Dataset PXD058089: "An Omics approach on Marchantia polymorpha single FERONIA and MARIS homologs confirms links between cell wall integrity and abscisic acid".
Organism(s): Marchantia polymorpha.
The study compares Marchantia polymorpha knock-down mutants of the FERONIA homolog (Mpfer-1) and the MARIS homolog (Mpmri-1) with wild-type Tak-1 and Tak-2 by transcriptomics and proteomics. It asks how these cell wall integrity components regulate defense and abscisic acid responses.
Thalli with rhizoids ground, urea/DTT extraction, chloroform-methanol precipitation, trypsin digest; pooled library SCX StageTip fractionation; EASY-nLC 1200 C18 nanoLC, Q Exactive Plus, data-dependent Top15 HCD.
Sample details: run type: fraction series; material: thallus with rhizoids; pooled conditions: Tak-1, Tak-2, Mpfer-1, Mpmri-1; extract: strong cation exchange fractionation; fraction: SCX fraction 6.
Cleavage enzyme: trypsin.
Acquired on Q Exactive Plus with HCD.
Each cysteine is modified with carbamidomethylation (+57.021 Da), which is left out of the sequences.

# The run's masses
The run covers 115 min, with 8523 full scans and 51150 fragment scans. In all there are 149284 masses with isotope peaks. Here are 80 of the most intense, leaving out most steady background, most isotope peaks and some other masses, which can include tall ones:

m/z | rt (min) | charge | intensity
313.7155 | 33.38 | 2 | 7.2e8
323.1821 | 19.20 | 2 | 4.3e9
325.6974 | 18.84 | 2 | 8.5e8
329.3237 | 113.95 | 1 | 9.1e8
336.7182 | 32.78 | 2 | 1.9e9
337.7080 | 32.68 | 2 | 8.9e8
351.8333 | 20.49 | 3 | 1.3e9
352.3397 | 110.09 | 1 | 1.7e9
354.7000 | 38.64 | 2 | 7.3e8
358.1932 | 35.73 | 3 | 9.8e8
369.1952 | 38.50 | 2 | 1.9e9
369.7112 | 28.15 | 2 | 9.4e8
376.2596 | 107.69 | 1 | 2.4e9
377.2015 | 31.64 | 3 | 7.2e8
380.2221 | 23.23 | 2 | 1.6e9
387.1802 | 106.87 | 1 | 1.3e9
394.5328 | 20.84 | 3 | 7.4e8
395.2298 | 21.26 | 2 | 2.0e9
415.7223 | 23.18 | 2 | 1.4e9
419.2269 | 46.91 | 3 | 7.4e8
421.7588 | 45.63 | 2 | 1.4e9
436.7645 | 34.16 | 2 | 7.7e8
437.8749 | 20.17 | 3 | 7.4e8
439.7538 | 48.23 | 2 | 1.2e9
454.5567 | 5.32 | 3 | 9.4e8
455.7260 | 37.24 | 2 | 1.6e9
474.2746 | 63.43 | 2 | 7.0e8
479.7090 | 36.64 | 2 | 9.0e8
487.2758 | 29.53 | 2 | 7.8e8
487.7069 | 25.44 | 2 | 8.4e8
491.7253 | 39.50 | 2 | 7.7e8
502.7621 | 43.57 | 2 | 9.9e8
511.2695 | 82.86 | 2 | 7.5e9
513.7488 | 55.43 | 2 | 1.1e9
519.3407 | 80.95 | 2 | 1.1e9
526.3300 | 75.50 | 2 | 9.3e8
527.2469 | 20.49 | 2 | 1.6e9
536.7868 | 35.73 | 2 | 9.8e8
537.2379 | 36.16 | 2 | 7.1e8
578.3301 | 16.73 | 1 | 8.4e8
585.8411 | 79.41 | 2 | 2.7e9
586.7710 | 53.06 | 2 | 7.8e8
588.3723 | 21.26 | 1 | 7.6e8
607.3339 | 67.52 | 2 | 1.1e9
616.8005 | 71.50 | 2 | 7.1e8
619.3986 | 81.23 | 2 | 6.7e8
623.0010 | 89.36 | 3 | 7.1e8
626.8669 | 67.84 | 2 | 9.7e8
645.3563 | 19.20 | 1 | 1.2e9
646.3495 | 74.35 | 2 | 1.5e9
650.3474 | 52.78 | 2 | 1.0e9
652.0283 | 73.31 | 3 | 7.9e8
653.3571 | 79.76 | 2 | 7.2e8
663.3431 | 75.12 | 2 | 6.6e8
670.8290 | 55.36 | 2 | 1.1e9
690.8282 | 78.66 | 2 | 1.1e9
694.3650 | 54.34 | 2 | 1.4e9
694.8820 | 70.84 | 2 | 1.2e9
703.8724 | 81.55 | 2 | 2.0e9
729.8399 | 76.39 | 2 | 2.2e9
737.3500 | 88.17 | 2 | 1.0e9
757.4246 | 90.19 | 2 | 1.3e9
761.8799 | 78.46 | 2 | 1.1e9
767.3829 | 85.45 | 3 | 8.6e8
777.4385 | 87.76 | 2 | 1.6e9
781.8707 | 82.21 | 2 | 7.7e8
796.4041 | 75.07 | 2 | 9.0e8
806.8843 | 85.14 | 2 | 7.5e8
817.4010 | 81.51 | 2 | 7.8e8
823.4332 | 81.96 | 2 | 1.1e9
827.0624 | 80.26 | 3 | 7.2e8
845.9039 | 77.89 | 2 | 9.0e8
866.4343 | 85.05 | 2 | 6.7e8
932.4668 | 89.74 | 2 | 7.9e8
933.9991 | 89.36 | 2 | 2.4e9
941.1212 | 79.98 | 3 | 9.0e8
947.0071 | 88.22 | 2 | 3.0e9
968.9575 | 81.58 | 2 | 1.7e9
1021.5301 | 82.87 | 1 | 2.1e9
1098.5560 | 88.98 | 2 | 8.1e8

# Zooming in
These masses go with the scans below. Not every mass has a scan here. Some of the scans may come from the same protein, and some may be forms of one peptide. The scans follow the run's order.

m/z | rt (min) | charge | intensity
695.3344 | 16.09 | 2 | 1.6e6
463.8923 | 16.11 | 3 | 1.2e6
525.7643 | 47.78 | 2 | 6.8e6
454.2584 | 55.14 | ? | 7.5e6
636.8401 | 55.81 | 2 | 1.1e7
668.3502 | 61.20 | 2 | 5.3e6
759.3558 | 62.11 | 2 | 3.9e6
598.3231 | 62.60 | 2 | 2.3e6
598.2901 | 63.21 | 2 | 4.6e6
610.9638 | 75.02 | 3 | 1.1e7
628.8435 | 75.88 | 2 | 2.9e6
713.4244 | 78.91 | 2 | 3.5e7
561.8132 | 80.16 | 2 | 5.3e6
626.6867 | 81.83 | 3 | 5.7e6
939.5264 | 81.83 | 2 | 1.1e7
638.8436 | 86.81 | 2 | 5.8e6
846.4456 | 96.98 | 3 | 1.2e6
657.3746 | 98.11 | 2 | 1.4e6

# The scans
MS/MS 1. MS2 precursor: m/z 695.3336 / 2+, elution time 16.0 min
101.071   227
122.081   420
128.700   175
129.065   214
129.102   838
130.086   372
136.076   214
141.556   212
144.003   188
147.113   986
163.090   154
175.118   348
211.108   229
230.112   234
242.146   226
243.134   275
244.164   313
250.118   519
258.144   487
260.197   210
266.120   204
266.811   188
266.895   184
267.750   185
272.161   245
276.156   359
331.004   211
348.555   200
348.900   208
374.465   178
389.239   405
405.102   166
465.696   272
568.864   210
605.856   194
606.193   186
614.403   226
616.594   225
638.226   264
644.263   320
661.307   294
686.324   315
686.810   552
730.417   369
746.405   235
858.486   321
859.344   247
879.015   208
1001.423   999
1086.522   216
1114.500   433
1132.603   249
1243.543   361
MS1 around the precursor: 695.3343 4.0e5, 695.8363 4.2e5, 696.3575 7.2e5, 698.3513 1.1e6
Candidates, best first:
1) RQEDDTNAALEK (secure)
Source protein: 1-phosphatidylinositol-4-phosphate 5-kinase (AXG93_1762s1080, A0A176W926)
Assigned peaks: 1001.423 = b9+, 147.113 = y1+, 129.102 = y1-H2O+, 686.810 = parent-NH3++, 258.144 = y2-H2O+, 1114.500 = b10+, 389.239 = y3+, 130.086 = y1-NH3+, 1243.543 = b11+, 276.156 = y2+, 644.263 = b5+, 686.324 = parent-H2O++, 465.696 = b8++, 859.344 = b7+, 746.405 = y7+, 101.071 = immonium Q

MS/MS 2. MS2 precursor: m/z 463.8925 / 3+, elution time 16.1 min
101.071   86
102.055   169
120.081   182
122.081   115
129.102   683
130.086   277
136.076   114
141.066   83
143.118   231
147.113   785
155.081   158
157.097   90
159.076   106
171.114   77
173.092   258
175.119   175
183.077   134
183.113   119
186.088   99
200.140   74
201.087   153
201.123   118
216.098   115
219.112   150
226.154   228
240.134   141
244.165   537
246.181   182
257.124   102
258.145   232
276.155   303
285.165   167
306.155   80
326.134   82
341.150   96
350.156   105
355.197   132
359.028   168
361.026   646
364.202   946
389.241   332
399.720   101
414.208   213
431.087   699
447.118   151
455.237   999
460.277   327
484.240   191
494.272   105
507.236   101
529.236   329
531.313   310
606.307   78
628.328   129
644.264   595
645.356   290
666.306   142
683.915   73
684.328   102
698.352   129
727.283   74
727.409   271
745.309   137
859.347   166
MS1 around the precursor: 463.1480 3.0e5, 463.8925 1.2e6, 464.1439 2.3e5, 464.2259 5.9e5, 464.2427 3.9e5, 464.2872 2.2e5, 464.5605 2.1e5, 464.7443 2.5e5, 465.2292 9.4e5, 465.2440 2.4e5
The same neutral mass as scan 1, at another charge and at about the same time. Recurring here: that scan's b5+, b7+, y1+, y2+ and y3+.
Candidates, best first:
1) RQEDDTNAALEK (secure)
Source protein: 1-phosphatidylinositol-4-phosphate 5-kinase (AXG93_1762s1080, A0A176W926)
Assigned peaks: 147.113 = y1+, 129.102 = y1-H2O+, 644.264 = b5+, 389.241 = y3+, 529.236 = b4+, 460.277 = y4+, 531.313 = y5+, 276.155 = y2+, 645.356 = y6+, 130.086 = y1-NH3+, 258.145 = y2-H2O+, 414.208 = b3+, 102.055 = immonium E, 285.165 = b2+, 859.347 = b7+, 745.309 = b6+, 628.328 = y6-NH3+, 257.124 = internal NAA, 101.071 = immonium Q

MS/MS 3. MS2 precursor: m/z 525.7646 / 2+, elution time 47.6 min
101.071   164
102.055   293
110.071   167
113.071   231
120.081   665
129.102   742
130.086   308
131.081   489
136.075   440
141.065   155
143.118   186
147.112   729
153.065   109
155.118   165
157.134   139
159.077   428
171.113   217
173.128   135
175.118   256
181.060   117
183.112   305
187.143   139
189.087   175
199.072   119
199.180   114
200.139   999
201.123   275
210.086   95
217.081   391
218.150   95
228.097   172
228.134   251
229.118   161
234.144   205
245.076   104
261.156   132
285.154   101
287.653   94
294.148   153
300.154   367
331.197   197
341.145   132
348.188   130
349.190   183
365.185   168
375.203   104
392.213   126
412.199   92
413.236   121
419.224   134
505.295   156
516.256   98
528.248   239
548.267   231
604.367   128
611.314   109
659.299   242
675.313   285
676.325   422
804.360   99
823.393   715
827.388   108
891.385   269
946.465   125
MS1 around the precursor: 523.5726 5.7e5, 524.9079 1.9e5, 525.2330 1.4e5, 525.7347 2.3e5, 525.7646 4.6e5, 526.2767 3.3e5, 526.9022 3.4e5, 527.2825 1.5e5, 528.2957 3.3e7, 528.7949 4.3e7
Candidates, best first:
1) NLFQEASGGK (secure)
Source protein: Uncharacterized protein (AXG93_4492s1540, A0A176W6C3)
Assigned peaks: 200.139 = a2+, 129.102 = y1-H2O+, 147.112 = y1+, 823.393 = y8+, 120.081 = immonium F, 676.325 = y7+, 130.086 = y1-NH3+, 102.055 = immonium E, 228.134 = b2+, 659.299 = y7-NH3+, 548.267 = y6+, 101.071 = immonium Q, 419.224 = y5+, 261.156 = y3+, 348.188 = y4+, 375.203 = b3+, 412.199 = y8++

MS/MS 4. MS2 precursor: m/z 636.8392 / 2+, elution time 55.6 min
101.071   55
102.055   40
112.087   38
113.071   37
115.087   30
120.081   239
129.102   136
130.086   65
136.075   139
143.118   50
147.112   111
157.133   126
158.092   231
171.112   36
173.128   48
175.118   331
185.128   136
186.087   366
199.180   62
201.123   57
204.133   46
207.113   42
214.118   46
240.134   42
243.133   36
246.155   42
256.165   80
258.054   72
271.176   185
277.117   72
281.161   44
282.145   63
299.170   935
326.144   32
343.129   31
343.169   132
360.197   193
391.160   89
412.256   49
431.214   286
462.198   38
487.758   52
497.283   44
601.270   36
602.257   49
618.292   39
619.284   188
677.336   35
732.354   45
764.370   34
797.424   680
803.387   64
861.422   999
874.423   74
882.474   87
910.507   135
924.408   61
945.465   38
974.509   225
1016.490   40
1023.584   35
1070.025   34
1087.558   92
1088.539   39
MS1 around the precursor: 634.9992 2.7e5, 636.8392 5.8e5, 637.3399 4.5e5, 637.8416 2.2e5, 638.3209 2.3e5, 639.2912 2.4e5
Candidates, best first:
1) NALLPSM[+15.9949]QNLR (secure)
Source protein: Bulb-type lectin domain-containing protein (AXG93_2923s1010, A0A176W3V3)
Assigned peaks: 861.422 = y7+, 299.170 = b3+, 797.424 = y7-CH4SO+, 186.087 = b2+, 175.118 = y1+, 431.214 = y7++, 158.092 = a2+, 974.509 = y8+, 271.176 = a3+, 185.128 = internal AL, 910.507 = y8-CH4SO+, 157.133 = internal AL-CO, 282.145 = b3-NH3+, 101.071 = immonium Q, 487.758 = y8++, 412.256 = b4+, 281.161 = b3-H2O+, 112.087 = immonium R-NH3, 677.336 = y5+, 764.370 = y6+

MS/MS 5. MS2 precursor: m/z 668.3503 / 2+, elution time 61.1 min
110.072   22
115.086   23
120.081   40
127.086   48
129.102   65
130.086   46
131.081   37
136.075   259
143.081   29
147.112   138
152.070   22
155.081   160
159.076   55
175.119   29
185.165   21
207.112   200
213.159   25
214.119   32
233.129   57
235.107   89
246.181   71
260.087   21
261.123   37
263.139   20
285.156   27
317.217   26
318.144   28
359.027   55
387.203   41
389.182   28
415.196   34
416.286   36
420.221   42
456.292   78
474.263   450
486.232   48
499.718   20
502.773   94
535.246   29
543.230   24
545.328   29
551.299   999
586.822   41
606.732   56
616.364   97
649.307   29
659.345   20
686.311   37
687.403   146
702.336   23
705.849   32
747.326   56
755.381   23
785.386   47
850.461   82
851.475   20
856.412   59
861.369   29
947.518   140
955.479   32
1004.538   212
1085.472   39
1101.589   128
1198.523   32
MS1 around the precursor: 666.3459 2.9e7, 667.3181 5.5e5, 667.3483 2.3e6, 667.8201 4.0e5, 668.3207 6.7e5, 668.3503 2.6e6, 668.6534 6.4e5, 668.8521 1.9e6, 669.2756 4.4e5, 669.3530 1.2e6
Candidates, best first:
1) YAPGPYAAEVAVK (secure)
Source protein: Uncharacterized protein (AXG93_3483s1150, A0A176WCM8)
Assigned peaks: 551.299 = y11++, 474.263 = y9++, 136.075 = immonium Y, 1004.538 = y10+, 207.112 = a2+, 155.081 = internal PG, 687.403 = y7+, 947.518 = y9+, 147.112 = y1+, 1101.589 = y11+, 616.364 = y6+, 502.773 = y10++, 235.107 = b2+, 850.461 = y8+, 246.181 = y2+, 129.102 = y1-H2O+, 233.129 = internal PY-CO, 486.232 = b5+, 127.086 = internal PG-CO, 130.086 = y1-NH3+, 586.822 = y12++, 261.123 = internal PY, 416.286 = y4+, 415.196 = internal PGPY, 545.328 = y5+, 143.081 = internal AA, 318.144 = internal GPY, 389.182 = b4+, 317.217 = y3+, 115.086 = internal AA-CO, 659.345 = parent-H2O++

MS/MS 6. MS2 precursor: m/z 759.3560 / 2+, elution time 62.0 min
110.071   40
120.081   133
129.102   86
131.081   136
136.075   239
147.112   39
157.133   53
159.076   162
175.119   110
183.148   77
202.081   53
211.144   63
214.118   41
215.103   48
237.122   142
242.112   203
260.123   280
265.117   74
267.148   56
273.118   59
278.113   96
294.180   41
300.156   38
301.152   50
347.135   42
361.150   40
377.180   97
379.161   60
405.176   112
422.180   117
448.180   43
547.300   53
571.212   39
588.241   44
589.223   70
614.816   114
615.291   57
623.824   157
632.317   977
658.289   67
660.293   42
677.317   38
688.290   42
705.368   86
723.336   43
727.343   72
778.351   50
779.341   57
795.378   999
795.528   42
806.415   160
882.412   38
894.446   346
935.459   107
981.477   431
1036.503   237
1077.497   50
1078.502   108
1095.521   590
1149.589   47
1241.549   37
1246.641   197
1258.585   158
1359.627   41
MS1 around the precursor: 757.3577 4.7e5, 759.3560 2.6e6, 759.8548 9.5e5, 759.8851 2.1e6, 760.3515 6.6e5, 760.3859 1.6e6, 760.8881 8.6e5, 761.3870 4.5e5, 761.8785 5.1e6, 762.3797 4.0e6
Candidates, best first:
1) SATYNSVYPLSCR (secure)
Source protein: GDSL esterase/lipase (AXG93_4874s1010, A0A176WER6)
Assigned peaks: 795.378 = y6+, 632.317 = y5+, 1095.521 = y9+, 981.477 = y8+, 894.446 = y7+, 260.123 = b3+, 136.075 = immonium Y, 242.112 = b3-H2O+, 159.076 = b2+, 1258.585 = y10+, 237.122 = internal TY-CO, 131.081 = a2+, 422.180 = y3+, 405.176 = b4-H2O+, 175.119 = y1+, 278.113 = internal YN, 183.148 = internal PL-CO, 265.117 = internal TY, 211.144 = internal PL, 379.161 = internal TYN, 615.291 = y5-NH3+, 202.081 = internal NS, 778.351 = y6-NH3+, 301.152 = internal NSV, 1359.627 = y11+, 361.150 = internal LSC, 1241.549 = y10-NH3+

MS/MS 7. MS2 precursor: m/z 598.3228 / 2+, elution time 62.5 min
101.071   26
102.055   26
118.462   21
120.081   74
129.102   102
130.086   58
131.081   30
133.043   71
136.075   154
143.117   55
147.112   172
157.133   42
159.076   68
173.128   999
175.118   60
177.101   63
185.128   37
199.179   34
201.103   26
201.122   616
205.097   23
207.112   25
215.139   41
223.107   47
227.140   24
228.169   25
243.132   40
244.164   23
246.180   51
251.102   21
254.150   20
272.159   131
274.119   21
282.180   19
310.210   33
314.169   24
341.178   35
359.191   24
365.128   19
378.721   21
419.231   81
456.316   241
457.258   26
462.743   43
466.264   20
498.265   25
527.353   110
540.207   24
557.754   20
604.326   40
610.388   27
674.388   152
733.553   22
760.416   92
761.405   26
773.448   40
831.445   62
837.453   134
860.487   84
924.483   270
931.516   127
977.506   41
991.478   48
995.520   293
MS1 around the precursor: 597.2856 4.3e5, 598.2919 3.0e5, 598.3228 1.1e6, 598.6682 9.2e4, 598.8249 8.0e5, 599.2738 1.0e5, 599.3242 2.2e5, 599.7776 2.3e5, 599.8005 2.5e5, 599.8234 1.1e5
Candidates, best first:
1) SLASYM[+15.9949]APLVK (secure)
Source protein: Uncharacterized protein (AXG93_3483s1150, A0A176WCM8)
Assigned peaks: 173.128 = a2+, 201.122 = b2+, 995.520 = y9+, 924.483 = y8+, 456.316 = y4+, 147.112 = y1+, 136.075 = immonium Y, 674.388 = y6+, 837.453 = y7+, 272.159 = b3+, 931.516 = y9-CH4SO+, 527.353 = y5+, 129.102 = y1-H2O+, 860.487 = y8-CH4SO+, 419.231 = y7++, 159.076 = internal AS, 130.086 = y1-NH3+, 246.180 = y2+, 223.107 = internal SY-CO, 462.743 = y8++, 157.133 = internal LA-CO, 977.506 = y9-H2O+, 773.448 = y7-CH4SO+, 185.128 = internal LA, 341.178 = b4-H2O+, 310.210 = internal PLV, 131.081 = internal AS-CO, 610.388 = y6-CH4SO+, 498.265 = y9++, 228.169 = y2-H2O+, 359.191 = b4+, 244.164 = a3+, 251.102 = internal SY, 466.264 = y9-CH4SO++, 254.150 = b3-H2O+, 282.180 = internal APL

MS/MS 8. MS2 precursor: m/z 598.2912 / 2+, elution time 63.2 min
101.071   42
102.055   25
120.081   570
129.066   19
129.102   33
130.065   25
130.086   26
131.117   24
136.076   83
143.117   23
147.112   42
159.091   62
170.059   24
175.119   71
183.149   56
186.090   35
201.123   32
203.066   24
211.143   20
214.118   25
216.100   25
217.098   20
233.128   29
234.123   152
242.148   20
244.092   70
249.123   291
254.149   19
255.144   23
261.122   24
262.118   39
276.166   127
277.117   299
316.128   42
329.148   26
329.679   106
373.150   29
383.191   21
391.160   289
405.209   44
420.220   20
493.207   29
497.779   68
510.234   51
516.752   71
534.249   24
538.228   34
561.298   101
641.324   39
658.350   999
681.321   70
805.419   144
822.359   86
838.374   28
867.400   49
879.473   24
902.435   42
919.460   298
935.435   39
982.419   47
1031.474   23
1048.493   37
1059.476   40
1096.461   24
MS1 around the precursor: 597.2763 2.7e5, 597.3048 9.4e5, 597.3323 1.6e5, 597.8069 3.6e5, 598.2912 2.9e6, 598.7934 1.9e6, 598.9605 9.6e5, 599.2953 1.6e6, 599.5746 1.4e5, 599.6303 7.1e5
Candidates, best first:
1) FENFPGVETR (secure)
Source protein: Uncharacterized protein (AXG93_3483s1150, A0A176WCM8)
Assigned peaks: 658.350 = y6+, 120.081 = immonium F, 277.117 = b2+, 919.460 = y8+, 249.123 = a2+, 391.160 = b3+, 234.123 = internal NF-CO, 805.419 = y7+, 276.166 = y2+, 329.679 = y6++, 561.298 = y5+, 175.119 = y1+, 244.092 = internal EN, 510.234 = a4+, 405.209 = y3+, 902.435 = y8-NH3+, 262.118 = internal NF, 641.324 = y6-NH3+, 538.228 = b4+, 373.150 = b3-H2O+, 102.055 = immonium E, 1031.474 = y9-NH3+, 383.191 = internal PGVE, 254.149 = internal PGV

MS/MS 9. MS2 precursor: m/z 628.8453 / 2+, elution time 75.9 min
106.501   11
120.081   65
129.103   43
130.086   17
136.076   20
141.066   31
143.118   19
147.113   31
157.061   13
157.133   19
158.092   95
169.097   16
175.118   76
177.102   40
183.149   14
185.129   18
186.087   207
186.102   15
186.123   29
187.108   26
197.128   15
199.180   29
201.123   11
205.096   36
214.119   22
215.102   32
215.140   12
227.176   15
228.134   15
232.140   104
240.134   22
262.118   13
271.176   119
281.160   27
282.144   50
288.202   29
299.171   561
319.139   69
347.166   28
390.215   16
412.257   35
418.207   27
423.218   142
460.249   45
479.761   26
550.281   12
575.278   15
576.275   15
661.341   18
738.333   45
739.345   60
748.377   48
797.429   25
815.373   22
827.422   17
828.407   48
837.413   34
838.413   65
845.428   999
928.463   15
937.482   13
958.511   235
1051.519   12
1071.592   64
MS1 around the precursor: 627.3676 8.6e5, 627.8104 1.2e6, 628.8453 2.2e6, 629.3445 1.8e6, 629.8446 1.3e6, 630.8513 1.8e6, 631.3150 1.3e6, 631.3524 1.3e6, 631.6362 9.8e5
Compared with scan 4, this peptide measures about 15.99 Da lighter. Recurring here: that scan's b2+, b3+, b4+ and y1+. Moved by the same mass, divided by the ion's charge: that scan's y5+ to 661.341, y6+ to 748.377, y7+ to 845.428, y7++ to 423.218, y8+ to 958.511.
Candidates, best first:
1) NALLPSMQNLR (secure)
Source protein: Bulb-type lectin domain-containing protein (AXG93_2923s1010, A0A176W3V3)
Assigned peaks: 845.428 = y7+, 299.171 = b3+, 958.511 = y8+, 186.087 = b2+, 423.218 = y7++, 271.176 = a3+, 158.092 = a2+, 175.118 = y1+, 838.413 = b8-NH3+, 1071.592 = y9+, 282.144 = b3-NH3+, 748.377 = y6+, 828.407 = y7-NH3+, 412.257 = b4+, 199.180 = internal LL-CO, 288.202 = y2+, 281.160 = b3-H2O+, 479.761 = y8++, 157.133 = internal AL-CO, 661.341 = y5+, 185.129 = internal AL, 827.422 = y7-H2O+, 228.134 = internal NL, 227.176 = internal LL

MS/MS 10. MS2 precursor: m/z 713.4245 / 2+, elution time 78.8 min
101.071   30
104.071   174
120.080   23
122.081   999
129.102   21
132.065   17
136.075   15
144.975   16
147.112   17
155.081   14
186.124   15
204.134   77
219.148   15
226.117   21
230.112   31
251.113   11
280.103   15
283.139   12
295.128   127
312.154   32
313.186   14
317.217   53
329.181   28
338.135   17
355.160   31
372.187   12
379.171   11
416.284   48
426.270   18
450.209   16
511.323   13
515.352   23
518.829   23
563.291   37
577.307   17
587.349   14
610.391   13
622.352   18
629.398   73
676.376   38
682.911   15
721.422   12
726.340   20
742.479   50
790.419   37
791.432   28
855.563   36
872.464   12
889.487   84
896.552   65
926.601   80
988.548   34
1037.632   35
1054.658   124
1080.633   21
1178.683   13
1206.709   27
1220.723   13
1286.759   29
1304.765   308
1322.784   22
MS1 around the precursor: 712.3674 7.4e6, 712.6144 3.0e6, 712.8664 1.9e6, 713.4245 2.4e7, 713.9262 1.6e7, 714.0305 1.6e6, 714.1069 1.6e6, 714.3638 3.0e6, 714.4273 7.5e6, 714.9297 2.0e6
Candidates, best first:
1) VFGPQPLVITPTR picked at isotope +1 (outside chance)
2) GLLNIGAQPLMLGK picked at isotope +1 (outside chance)
Different peptides fit this precursor.
Source protein: Uncharacterized protein (AXG93_3483s1150, A0A176WCM8), if the peptide is right
Assigned peaks (top candidate): 896.552 = y8+, 101.071 = immonium Q, 120.080 = immonium F, 219.148 = a2+, 587.349 = y5+, 1178.683 = y11+

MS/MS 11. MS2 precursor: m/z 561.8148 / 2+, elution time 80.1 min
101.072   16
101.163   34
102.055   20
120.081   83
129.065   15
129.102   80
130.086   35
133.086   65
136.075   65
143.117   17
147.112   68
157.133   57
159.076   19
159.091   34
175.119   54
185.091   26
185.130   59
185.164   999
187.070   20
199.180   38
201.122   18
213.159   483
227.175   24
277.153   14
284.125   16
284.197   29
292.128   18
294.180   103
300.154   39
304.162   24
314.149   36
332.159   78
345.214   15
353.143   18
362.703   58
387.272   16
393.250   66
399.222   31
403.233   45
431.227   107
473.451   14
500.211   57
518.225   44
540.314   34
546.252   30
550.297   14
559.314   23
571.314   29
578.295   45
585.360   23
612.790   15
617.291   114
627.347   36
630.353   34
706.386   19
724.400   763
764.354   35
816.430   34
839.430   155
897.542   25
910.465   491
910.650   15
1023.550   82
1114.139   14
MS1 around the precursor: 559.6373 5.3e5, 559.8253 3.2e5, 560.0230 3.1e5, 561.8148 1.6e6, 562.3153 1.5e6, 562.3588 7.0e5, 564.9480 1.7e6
Candidates, best first:
1) VLADPSFVFK (secure)
Source protein: Uncharacterized protein (AXG93_2891s1480, A0A176WNF6)
Assigned peaks: 185.164 = a2+, 724.400 = y6+, 910.465 = y8+, 213.159 = b2+, 839.430 = y7+, 431.227 = internal PSFV, 294.180 = y2+, 120.081 = immonium F, 1023.550 = y9+, 129.102 = y1-H2O+, 332.159 = internal PSF, 147.112 = y1+, 393.250 = y3+, 185.130 = internal LA, 362.703 = y6++, 157.133 = internal LA-CO, 578.295 = internal PSFVF, 300.154 = internal LAD, 314.149 = internal PSF-H2O, 627.347 = y5+, 130.086 = y1-NH3+, 540.314 = y4+, 399.222 = b4+, 284.197 = b3+, 185.091 = internal PS, 187.070 = internal AD, 706.386 = y6-H2O+, 159.076 = internal AD-CO, 284.125 = internal ADP, 277.153 = y2-NH3+

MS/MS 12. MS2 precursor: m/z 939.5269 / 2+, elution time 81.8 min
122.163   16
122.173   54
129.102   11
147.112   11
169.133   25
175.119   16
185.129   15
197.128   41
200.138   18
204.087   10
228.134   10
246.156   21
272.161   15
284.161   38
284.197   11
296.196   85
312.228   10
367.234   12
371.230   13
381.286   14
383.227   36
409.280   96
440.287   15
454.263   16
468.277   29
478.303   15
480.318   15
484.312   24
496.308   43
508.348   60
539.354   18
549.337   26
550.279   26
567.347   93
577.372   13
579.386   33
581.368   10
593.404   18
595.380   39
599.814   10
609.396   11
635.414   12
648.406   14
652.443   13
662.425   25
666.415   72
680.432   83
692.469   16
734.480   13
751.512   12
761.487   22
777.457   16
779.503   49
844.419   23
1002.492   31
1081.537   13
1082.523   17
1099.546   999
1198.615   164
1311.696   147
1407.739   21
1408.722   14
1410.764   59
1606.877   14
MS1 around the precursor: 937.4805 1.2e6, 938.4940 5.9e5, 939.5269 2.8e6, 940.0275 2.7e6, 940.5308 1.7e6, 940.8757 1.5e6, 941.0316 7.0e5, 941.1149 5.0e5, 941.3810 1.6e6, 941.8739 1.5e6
Candidates, best first:
1) ALSPVVLVPGTGGNQLEAR (secure)
Source protein: Uncharacterized protein (AXG93_3483s1150, A0A176WCM8)
Assigned peaks: 1099.546 = y11+, 1198.615 = y12+, 1311.696 = y13+, 409.280 = internal PVVL, 567.347 = b6+, 296.196 = internal PVV, 680.432 = b7+, 508.348 = internal PVVLV, 1410.764 = y14+, 779.503 = b8+, 197.128 = internal PV, 284.161 = internal SPV, 383.227 = internal SPVV, 1002.492 = y10+, 468.277 = b5+, 550.279 = y11++, 549.337 = b6-H2O+, 169.133 = internal PV-CO, 662.425 = b7-H2O+, 844.419 = y8+, 761.487 = b8-H2O+, 246.156 = y2+, 539.354 = a6+, 1082.523 = y11-NH3+, 175.119 = y1+, 440.287 = a5+, 272.161 = b3+, 185.129 = b2+, 1606.877 = y16+, 1081.537 = y11-H2O+, 367.234 = internal LVPG, 312.228 = internal VVL, 599.814 = y12++

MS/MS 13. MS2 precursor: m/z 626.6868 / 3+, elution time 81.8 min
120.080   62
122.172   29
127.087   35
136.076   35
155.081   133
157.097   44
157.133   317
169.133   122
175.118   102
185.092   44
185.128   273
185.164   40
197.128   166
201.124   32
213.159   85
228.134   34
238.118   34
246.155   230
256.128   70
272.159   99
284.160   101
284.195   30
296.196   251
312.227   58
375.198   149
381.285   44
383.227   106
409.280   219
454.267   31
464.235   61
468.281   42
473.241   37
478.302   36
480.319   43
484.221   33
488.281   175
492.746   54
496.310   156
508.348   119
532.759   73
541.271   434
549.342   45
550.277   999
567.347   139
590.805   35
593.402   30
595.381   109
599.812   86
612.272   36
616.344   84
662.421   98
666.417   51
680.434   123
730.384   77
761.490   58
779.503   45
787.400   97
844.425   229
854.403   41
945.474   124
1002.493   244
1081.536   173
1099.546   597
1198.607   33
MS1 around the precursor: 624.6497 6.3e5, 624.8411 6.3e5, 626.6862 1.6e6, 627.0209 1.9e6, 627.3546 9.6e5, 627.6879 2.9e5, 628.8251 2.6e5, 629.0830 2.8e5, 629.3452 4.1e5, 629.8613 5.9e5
The same neutral mass as scan 12, at another charge and at about the same time. The peaks in common include that scan's y1+, y2+, y8+, y10+, y11+, y11++, y12+ and y12++.
Candidates, best first:
1) ALSPVVLVPGTGGNQLEAR (secure)
Source protein: Uncharacterized protein (AXG93_3483s1150, A0A176WCM8)
Assigned peaks: 550.277 = y11++, 1099.546 = y11+, 541.271 = y11-H2O++, 157.133 = a2+, 185.128 = b2+, 296.196 = internal PVV, 1002.493 = y10+, 246.155 = y2+, 844.425 = y8+, 409.280 = internal PVVL, 488.281 = y4+, 1081.536 = y11-H2O+, 197.128 = internal PV, 375.198 = y3+, 567.347 = b6+, 155.081 = internal PG, 945.474 = y9+, 680.434 = b7+, 169.133 = internal PV-CO, 508.348 = internal PVVLV, 383.227 = internal SPVV, 175.118 = y1+, 284.160 = internal SPV, 272.159 = b3+, 662.421 = b7-H2O+, 787.400 = y7+, 599.812 = y12++, 213.159 = internal VL, 616.344 = y5+, 730.384 = y6+, 256.128 = internal PGT, 464.235 = y9-H2O++, 761.490 = b8-H2O+, 312.227 = internal VVL, 492.746 = y10-H2O++, 779.503 = b8+, 549.342 = b6-H2O+, 157.097 = internal SP-CO, 185.092 = internal SP, 468.281 = b5+, 185.164 = internal VL-CO, 473.241 = y9++, 590.805 = y12-H2O++, 127.087 = internal PG-CO, 238.118 = internal PGT-H2O, 1198.607 = y12+, 201.124 = internal LS

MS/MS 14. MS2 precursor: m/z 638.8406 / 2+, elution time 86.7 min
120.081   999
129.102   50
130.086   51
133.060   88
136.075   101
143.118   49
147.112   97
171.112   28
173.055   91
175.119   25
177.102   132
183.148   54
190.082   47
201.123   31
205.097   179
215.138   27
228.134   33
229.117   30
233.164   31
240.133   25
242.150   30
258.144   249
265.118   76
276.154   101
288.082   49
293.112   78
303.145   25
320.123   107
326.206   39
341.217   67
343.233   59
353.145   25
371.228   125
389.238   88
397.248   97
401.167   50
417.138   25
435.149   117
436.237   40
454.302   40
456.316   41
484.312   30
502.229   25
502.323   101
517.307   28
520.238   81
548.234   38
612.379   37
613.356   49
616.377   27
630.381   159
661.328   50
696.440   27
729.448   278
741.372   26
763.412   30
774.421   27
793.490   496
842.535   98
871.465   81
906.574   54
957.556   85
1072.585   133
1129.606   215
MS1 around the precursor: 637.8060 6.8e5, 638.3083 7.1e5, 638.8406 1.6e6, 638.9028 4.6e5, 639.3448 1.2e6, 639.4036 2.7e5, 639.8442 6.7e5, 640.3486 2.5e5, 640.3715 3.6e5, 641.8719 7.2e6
Candidates, best first:
1) FGDDLVQLIEK (secure)
Source protein: Uncharacterized protein (AXG93_3483s1150, A0A176WCM8)
Assigned peaks: 120.081 = immonium F, 729.448 = y6+, 258.144 = y2-H2O+, 1129.606 = y10+, 205.097 = b2+, 630.381 = y5+, 1072.585 = y9+, 177.102 = a2+, 371.228 = y3-H2O+, 435.149 = b4+, 320.123 = b3+, 276.154 = y2+, 502.323 = y4+, 842.535 = y7+, 147.112 = y1+, 173.055 = internal GD, 389.238 = y3+, 957.556 = y8+, 520.238 = a5+, 341.217 = internal LVQ, 130.086 = y1-NH3+, 401.167 = internal GDDL, 129.102 = y1-H2O+, 288.082 = internal GDD, 613.356 = y5-NH3+, 454.302 = internal LVQL, 548.234 = b5+, 228.134 = internal VQ, 201.123 = internal DL-CO, 484.312 = y4-H2O+, 242.150 = internal QL, 229.117 = internal DL, 417.138 = b4-H2O+

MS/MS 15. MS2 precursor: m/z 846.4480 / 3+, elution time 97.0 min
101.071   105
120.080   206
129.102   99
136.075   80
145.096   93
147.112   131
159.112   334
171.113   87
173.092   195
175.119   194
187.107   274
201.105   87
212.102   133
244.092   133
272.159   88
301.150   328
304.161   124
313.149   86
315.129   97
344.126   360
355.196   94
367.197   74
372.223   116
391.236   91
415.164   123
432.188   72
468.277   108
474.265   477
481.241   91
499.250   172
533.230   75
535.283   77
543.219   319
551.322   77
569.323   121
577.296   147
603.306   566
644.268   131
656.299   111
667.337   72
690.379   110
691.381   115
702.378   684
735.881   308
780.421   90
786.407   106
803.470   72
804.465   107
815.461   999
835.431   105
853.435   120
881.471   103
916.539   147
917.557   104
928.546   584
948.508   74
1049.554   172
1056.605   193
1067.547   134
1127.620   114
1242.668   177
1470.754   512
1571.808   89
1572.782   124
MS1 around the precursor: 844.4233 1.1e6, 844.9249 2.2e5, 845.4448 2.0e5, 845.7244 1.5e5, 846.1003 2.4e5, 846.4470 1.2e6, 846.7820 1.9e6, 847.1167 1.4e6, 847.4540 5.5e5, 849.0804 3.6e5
Candidates, best first:
1) SVNPTPASVITPMDAQILVEGLER (secure)
Source protein: Uncharacterized protein (AXG93_4492s1540, A0A176W6C3)
Assigned peaks: 815.461 = y7+, 702.378 = y6+, 928.546 = y8+, 603.306 = y5+, 1470.754 = y13+, 474.265 = y4+, 344.126 = internal PMD, 159.112 = a2+, 301.150 = b3+, 543.219 = internal PMDAQ, 735.881 = y13++, 187.107 = b2+, 175.119 = y1+, 1056.605 = y9+, 1242.668 = y11+, 499.250 = b5+, 1049.554 = b11-H2O+, 212.102 = internal NP, 304.161 = y2+, 415.164 = internal PMDA, 853.435 = b9+, 786.407 = y14++, 835.431 = b9-H2O+, 101.071 = immonium Q, 315.129 = internal DAQ, 355.196 = internal PASV, 481.241 = b5-H2O+, 1571.808 = y14+, 171.113 = internal GL, 313.149 = internal NPT, 367.197 = internal PTPA, 948.508 = b10-H2O+, 667.337 = b7+

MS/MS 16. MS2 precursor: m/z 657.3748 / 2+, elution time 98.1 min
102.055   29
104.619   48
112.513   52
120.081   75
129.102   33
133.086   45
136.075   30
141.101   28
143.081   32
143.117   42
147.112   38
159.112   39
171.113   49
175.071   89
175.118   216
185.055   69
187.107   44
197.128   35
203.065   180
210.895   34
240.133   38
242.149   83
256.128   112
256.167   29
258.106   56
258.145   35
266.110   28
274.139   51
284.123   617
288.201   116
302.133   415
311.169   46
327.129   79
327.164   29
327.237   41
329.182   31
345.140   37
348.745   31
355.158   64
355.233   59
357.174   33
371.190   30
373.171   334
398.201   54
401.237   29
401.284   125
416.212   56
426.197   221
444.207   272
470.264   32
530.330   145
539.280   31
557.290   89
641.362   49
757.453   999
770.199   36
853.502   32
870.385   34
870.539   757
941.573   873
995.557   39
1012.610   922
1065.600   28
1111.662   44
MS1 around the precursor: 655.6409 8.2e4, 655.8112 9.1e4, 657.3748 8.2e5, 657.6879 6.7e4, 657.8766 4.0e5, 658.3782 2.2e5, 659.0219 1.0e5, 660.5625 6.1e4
Candidates, best first:
1) DSVAAIVQEILR (secure)
Source protein: Uncharacterized protein (AXG93_3483s1150, A0A176WCM8)
Assigned peaks: 757.453 = y6+, 1012.610 = y9+, 941.573 = y8+, 870.539 = y7+, 284.123 = b3-H2O+, 302.133 = b3+, 373.171 = b4+, 444.207 = b5+, 426.197 = b5-H2O+, 175.118 = y1+, 203.065 = b2+, 530.330 = y4+, 401.284 = y3+, 288.201 = y2+, 557.290 = b6+, 175.071 = a2+, 242.149 = internal VAA, 185.055 = b2-H2O+, 355.158 = b4-H2O+, 355.233 = internal VAAI, 258.106 = internal QE, 416.212 = a5+, 274.139 = a3+, 641.362 = y5-NH3+, 171.113 = internal VA, 187.107 = internal SV, 143.117 = internal VA-CO, 159.112 = internal SV-CO, 240.133 = internal SVA-H2O, 258.145 = internal SVA, 357.174 = internal VQE, 143.081 = internal AA, 853.502 = y7-NH3+, 539.280 = b6-H2O+, 329.182 = internal SVAA, 371.190 = internal QEI, 102.055 = immonium E, 256.167 = internal AAI

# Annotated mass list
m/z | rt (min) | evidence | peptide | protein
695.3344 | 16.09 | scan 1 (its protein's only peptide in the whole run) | RQEDDTNAALEK | 1-phosphatidylinositol-4-phosphate 5-kinase (A0A176W926) (rests on one peptide)
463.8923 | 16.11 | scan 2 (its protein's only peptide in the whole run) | RQEDDTNAALEK | 1-phosphatidylinositol-4-phosphate 5-kinase (A0A176W926) (rests on one peptide)
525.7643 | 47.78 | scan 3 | NLFQEASGGK | Uncharacterized protein (A0A176W6C3)
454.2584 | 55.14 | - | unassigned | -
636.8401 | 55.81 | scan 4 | NALLPSM[+15.9949]QNLR | Bulb-type lectin domain-containing protein (A0A176W3V3)
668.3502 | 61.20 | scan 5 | YAPGPYAAEVAVK | Uncharacterized protein (A0A176WCM8)
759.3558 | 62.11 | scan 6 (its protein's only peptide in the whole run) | SATYNSVYPLSCR | GDSL esterase/lipase (A0A176WER6) (rests on one peptide)
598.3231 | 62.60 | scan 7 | SLASYM[+15.9949]APLVK | Uncharacterized protein (A0A176WCM8)
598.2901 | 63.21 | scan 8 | FENFPGVETR | Uncharacterized protein (A0A176WCM8)
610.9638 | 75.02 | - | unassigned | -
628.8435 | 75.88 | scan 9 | NALLPSMQNLR | Bulb-type lectin domain-containing protein (A0A176W3V3)
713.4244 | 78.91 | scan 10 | VFGPQPLVITPTR picked at isotope +1 (only a guess) | Uncharacterized protein (A0A176WCM8), if the peptide is right
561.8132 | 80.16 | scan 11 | VLADPSFVFK | Uncharacterized protein (A0A176WNF6)
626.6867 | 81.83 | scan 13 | ALSPVVLVPGTGGNQLEAR | Uncharacterized protein (A0A176WCM8)
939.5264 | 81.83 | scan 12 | ALSPVVLVPGTGGNQLEAR | Uncharacterized protein (A0A176WCM8)
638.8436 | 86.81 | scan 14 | FGDDLVQLIEK | Uncharacterized protein (A0A176WCM8)
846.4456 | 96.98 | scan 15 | SVNPTPASVITPMDAQILVEGLER | Uncharacterized protein (A0A176W6C3)
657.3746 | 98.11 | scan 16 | DSVAAIVQEILR | Uncharacterized protein (A0A176WCM8)

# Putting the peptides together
- Scans 3 and 15: 2 peptides of Uncharacterized protein (AXG93_4492s1540, A0A176W6C3). These scans cover residues 124-147 and 748-757 of its 1023 residues.
- Scans 5, 7, 8, 12, 13, 14 and 16: 6 peptides of Uncharacterized protein (AXG93_3483s1150, A0A176WCM8). These scans cover residues 68-86, 138-147, 166-176, 198-221 and 442-453 of its 473 residues. Scan 10 may belong here too.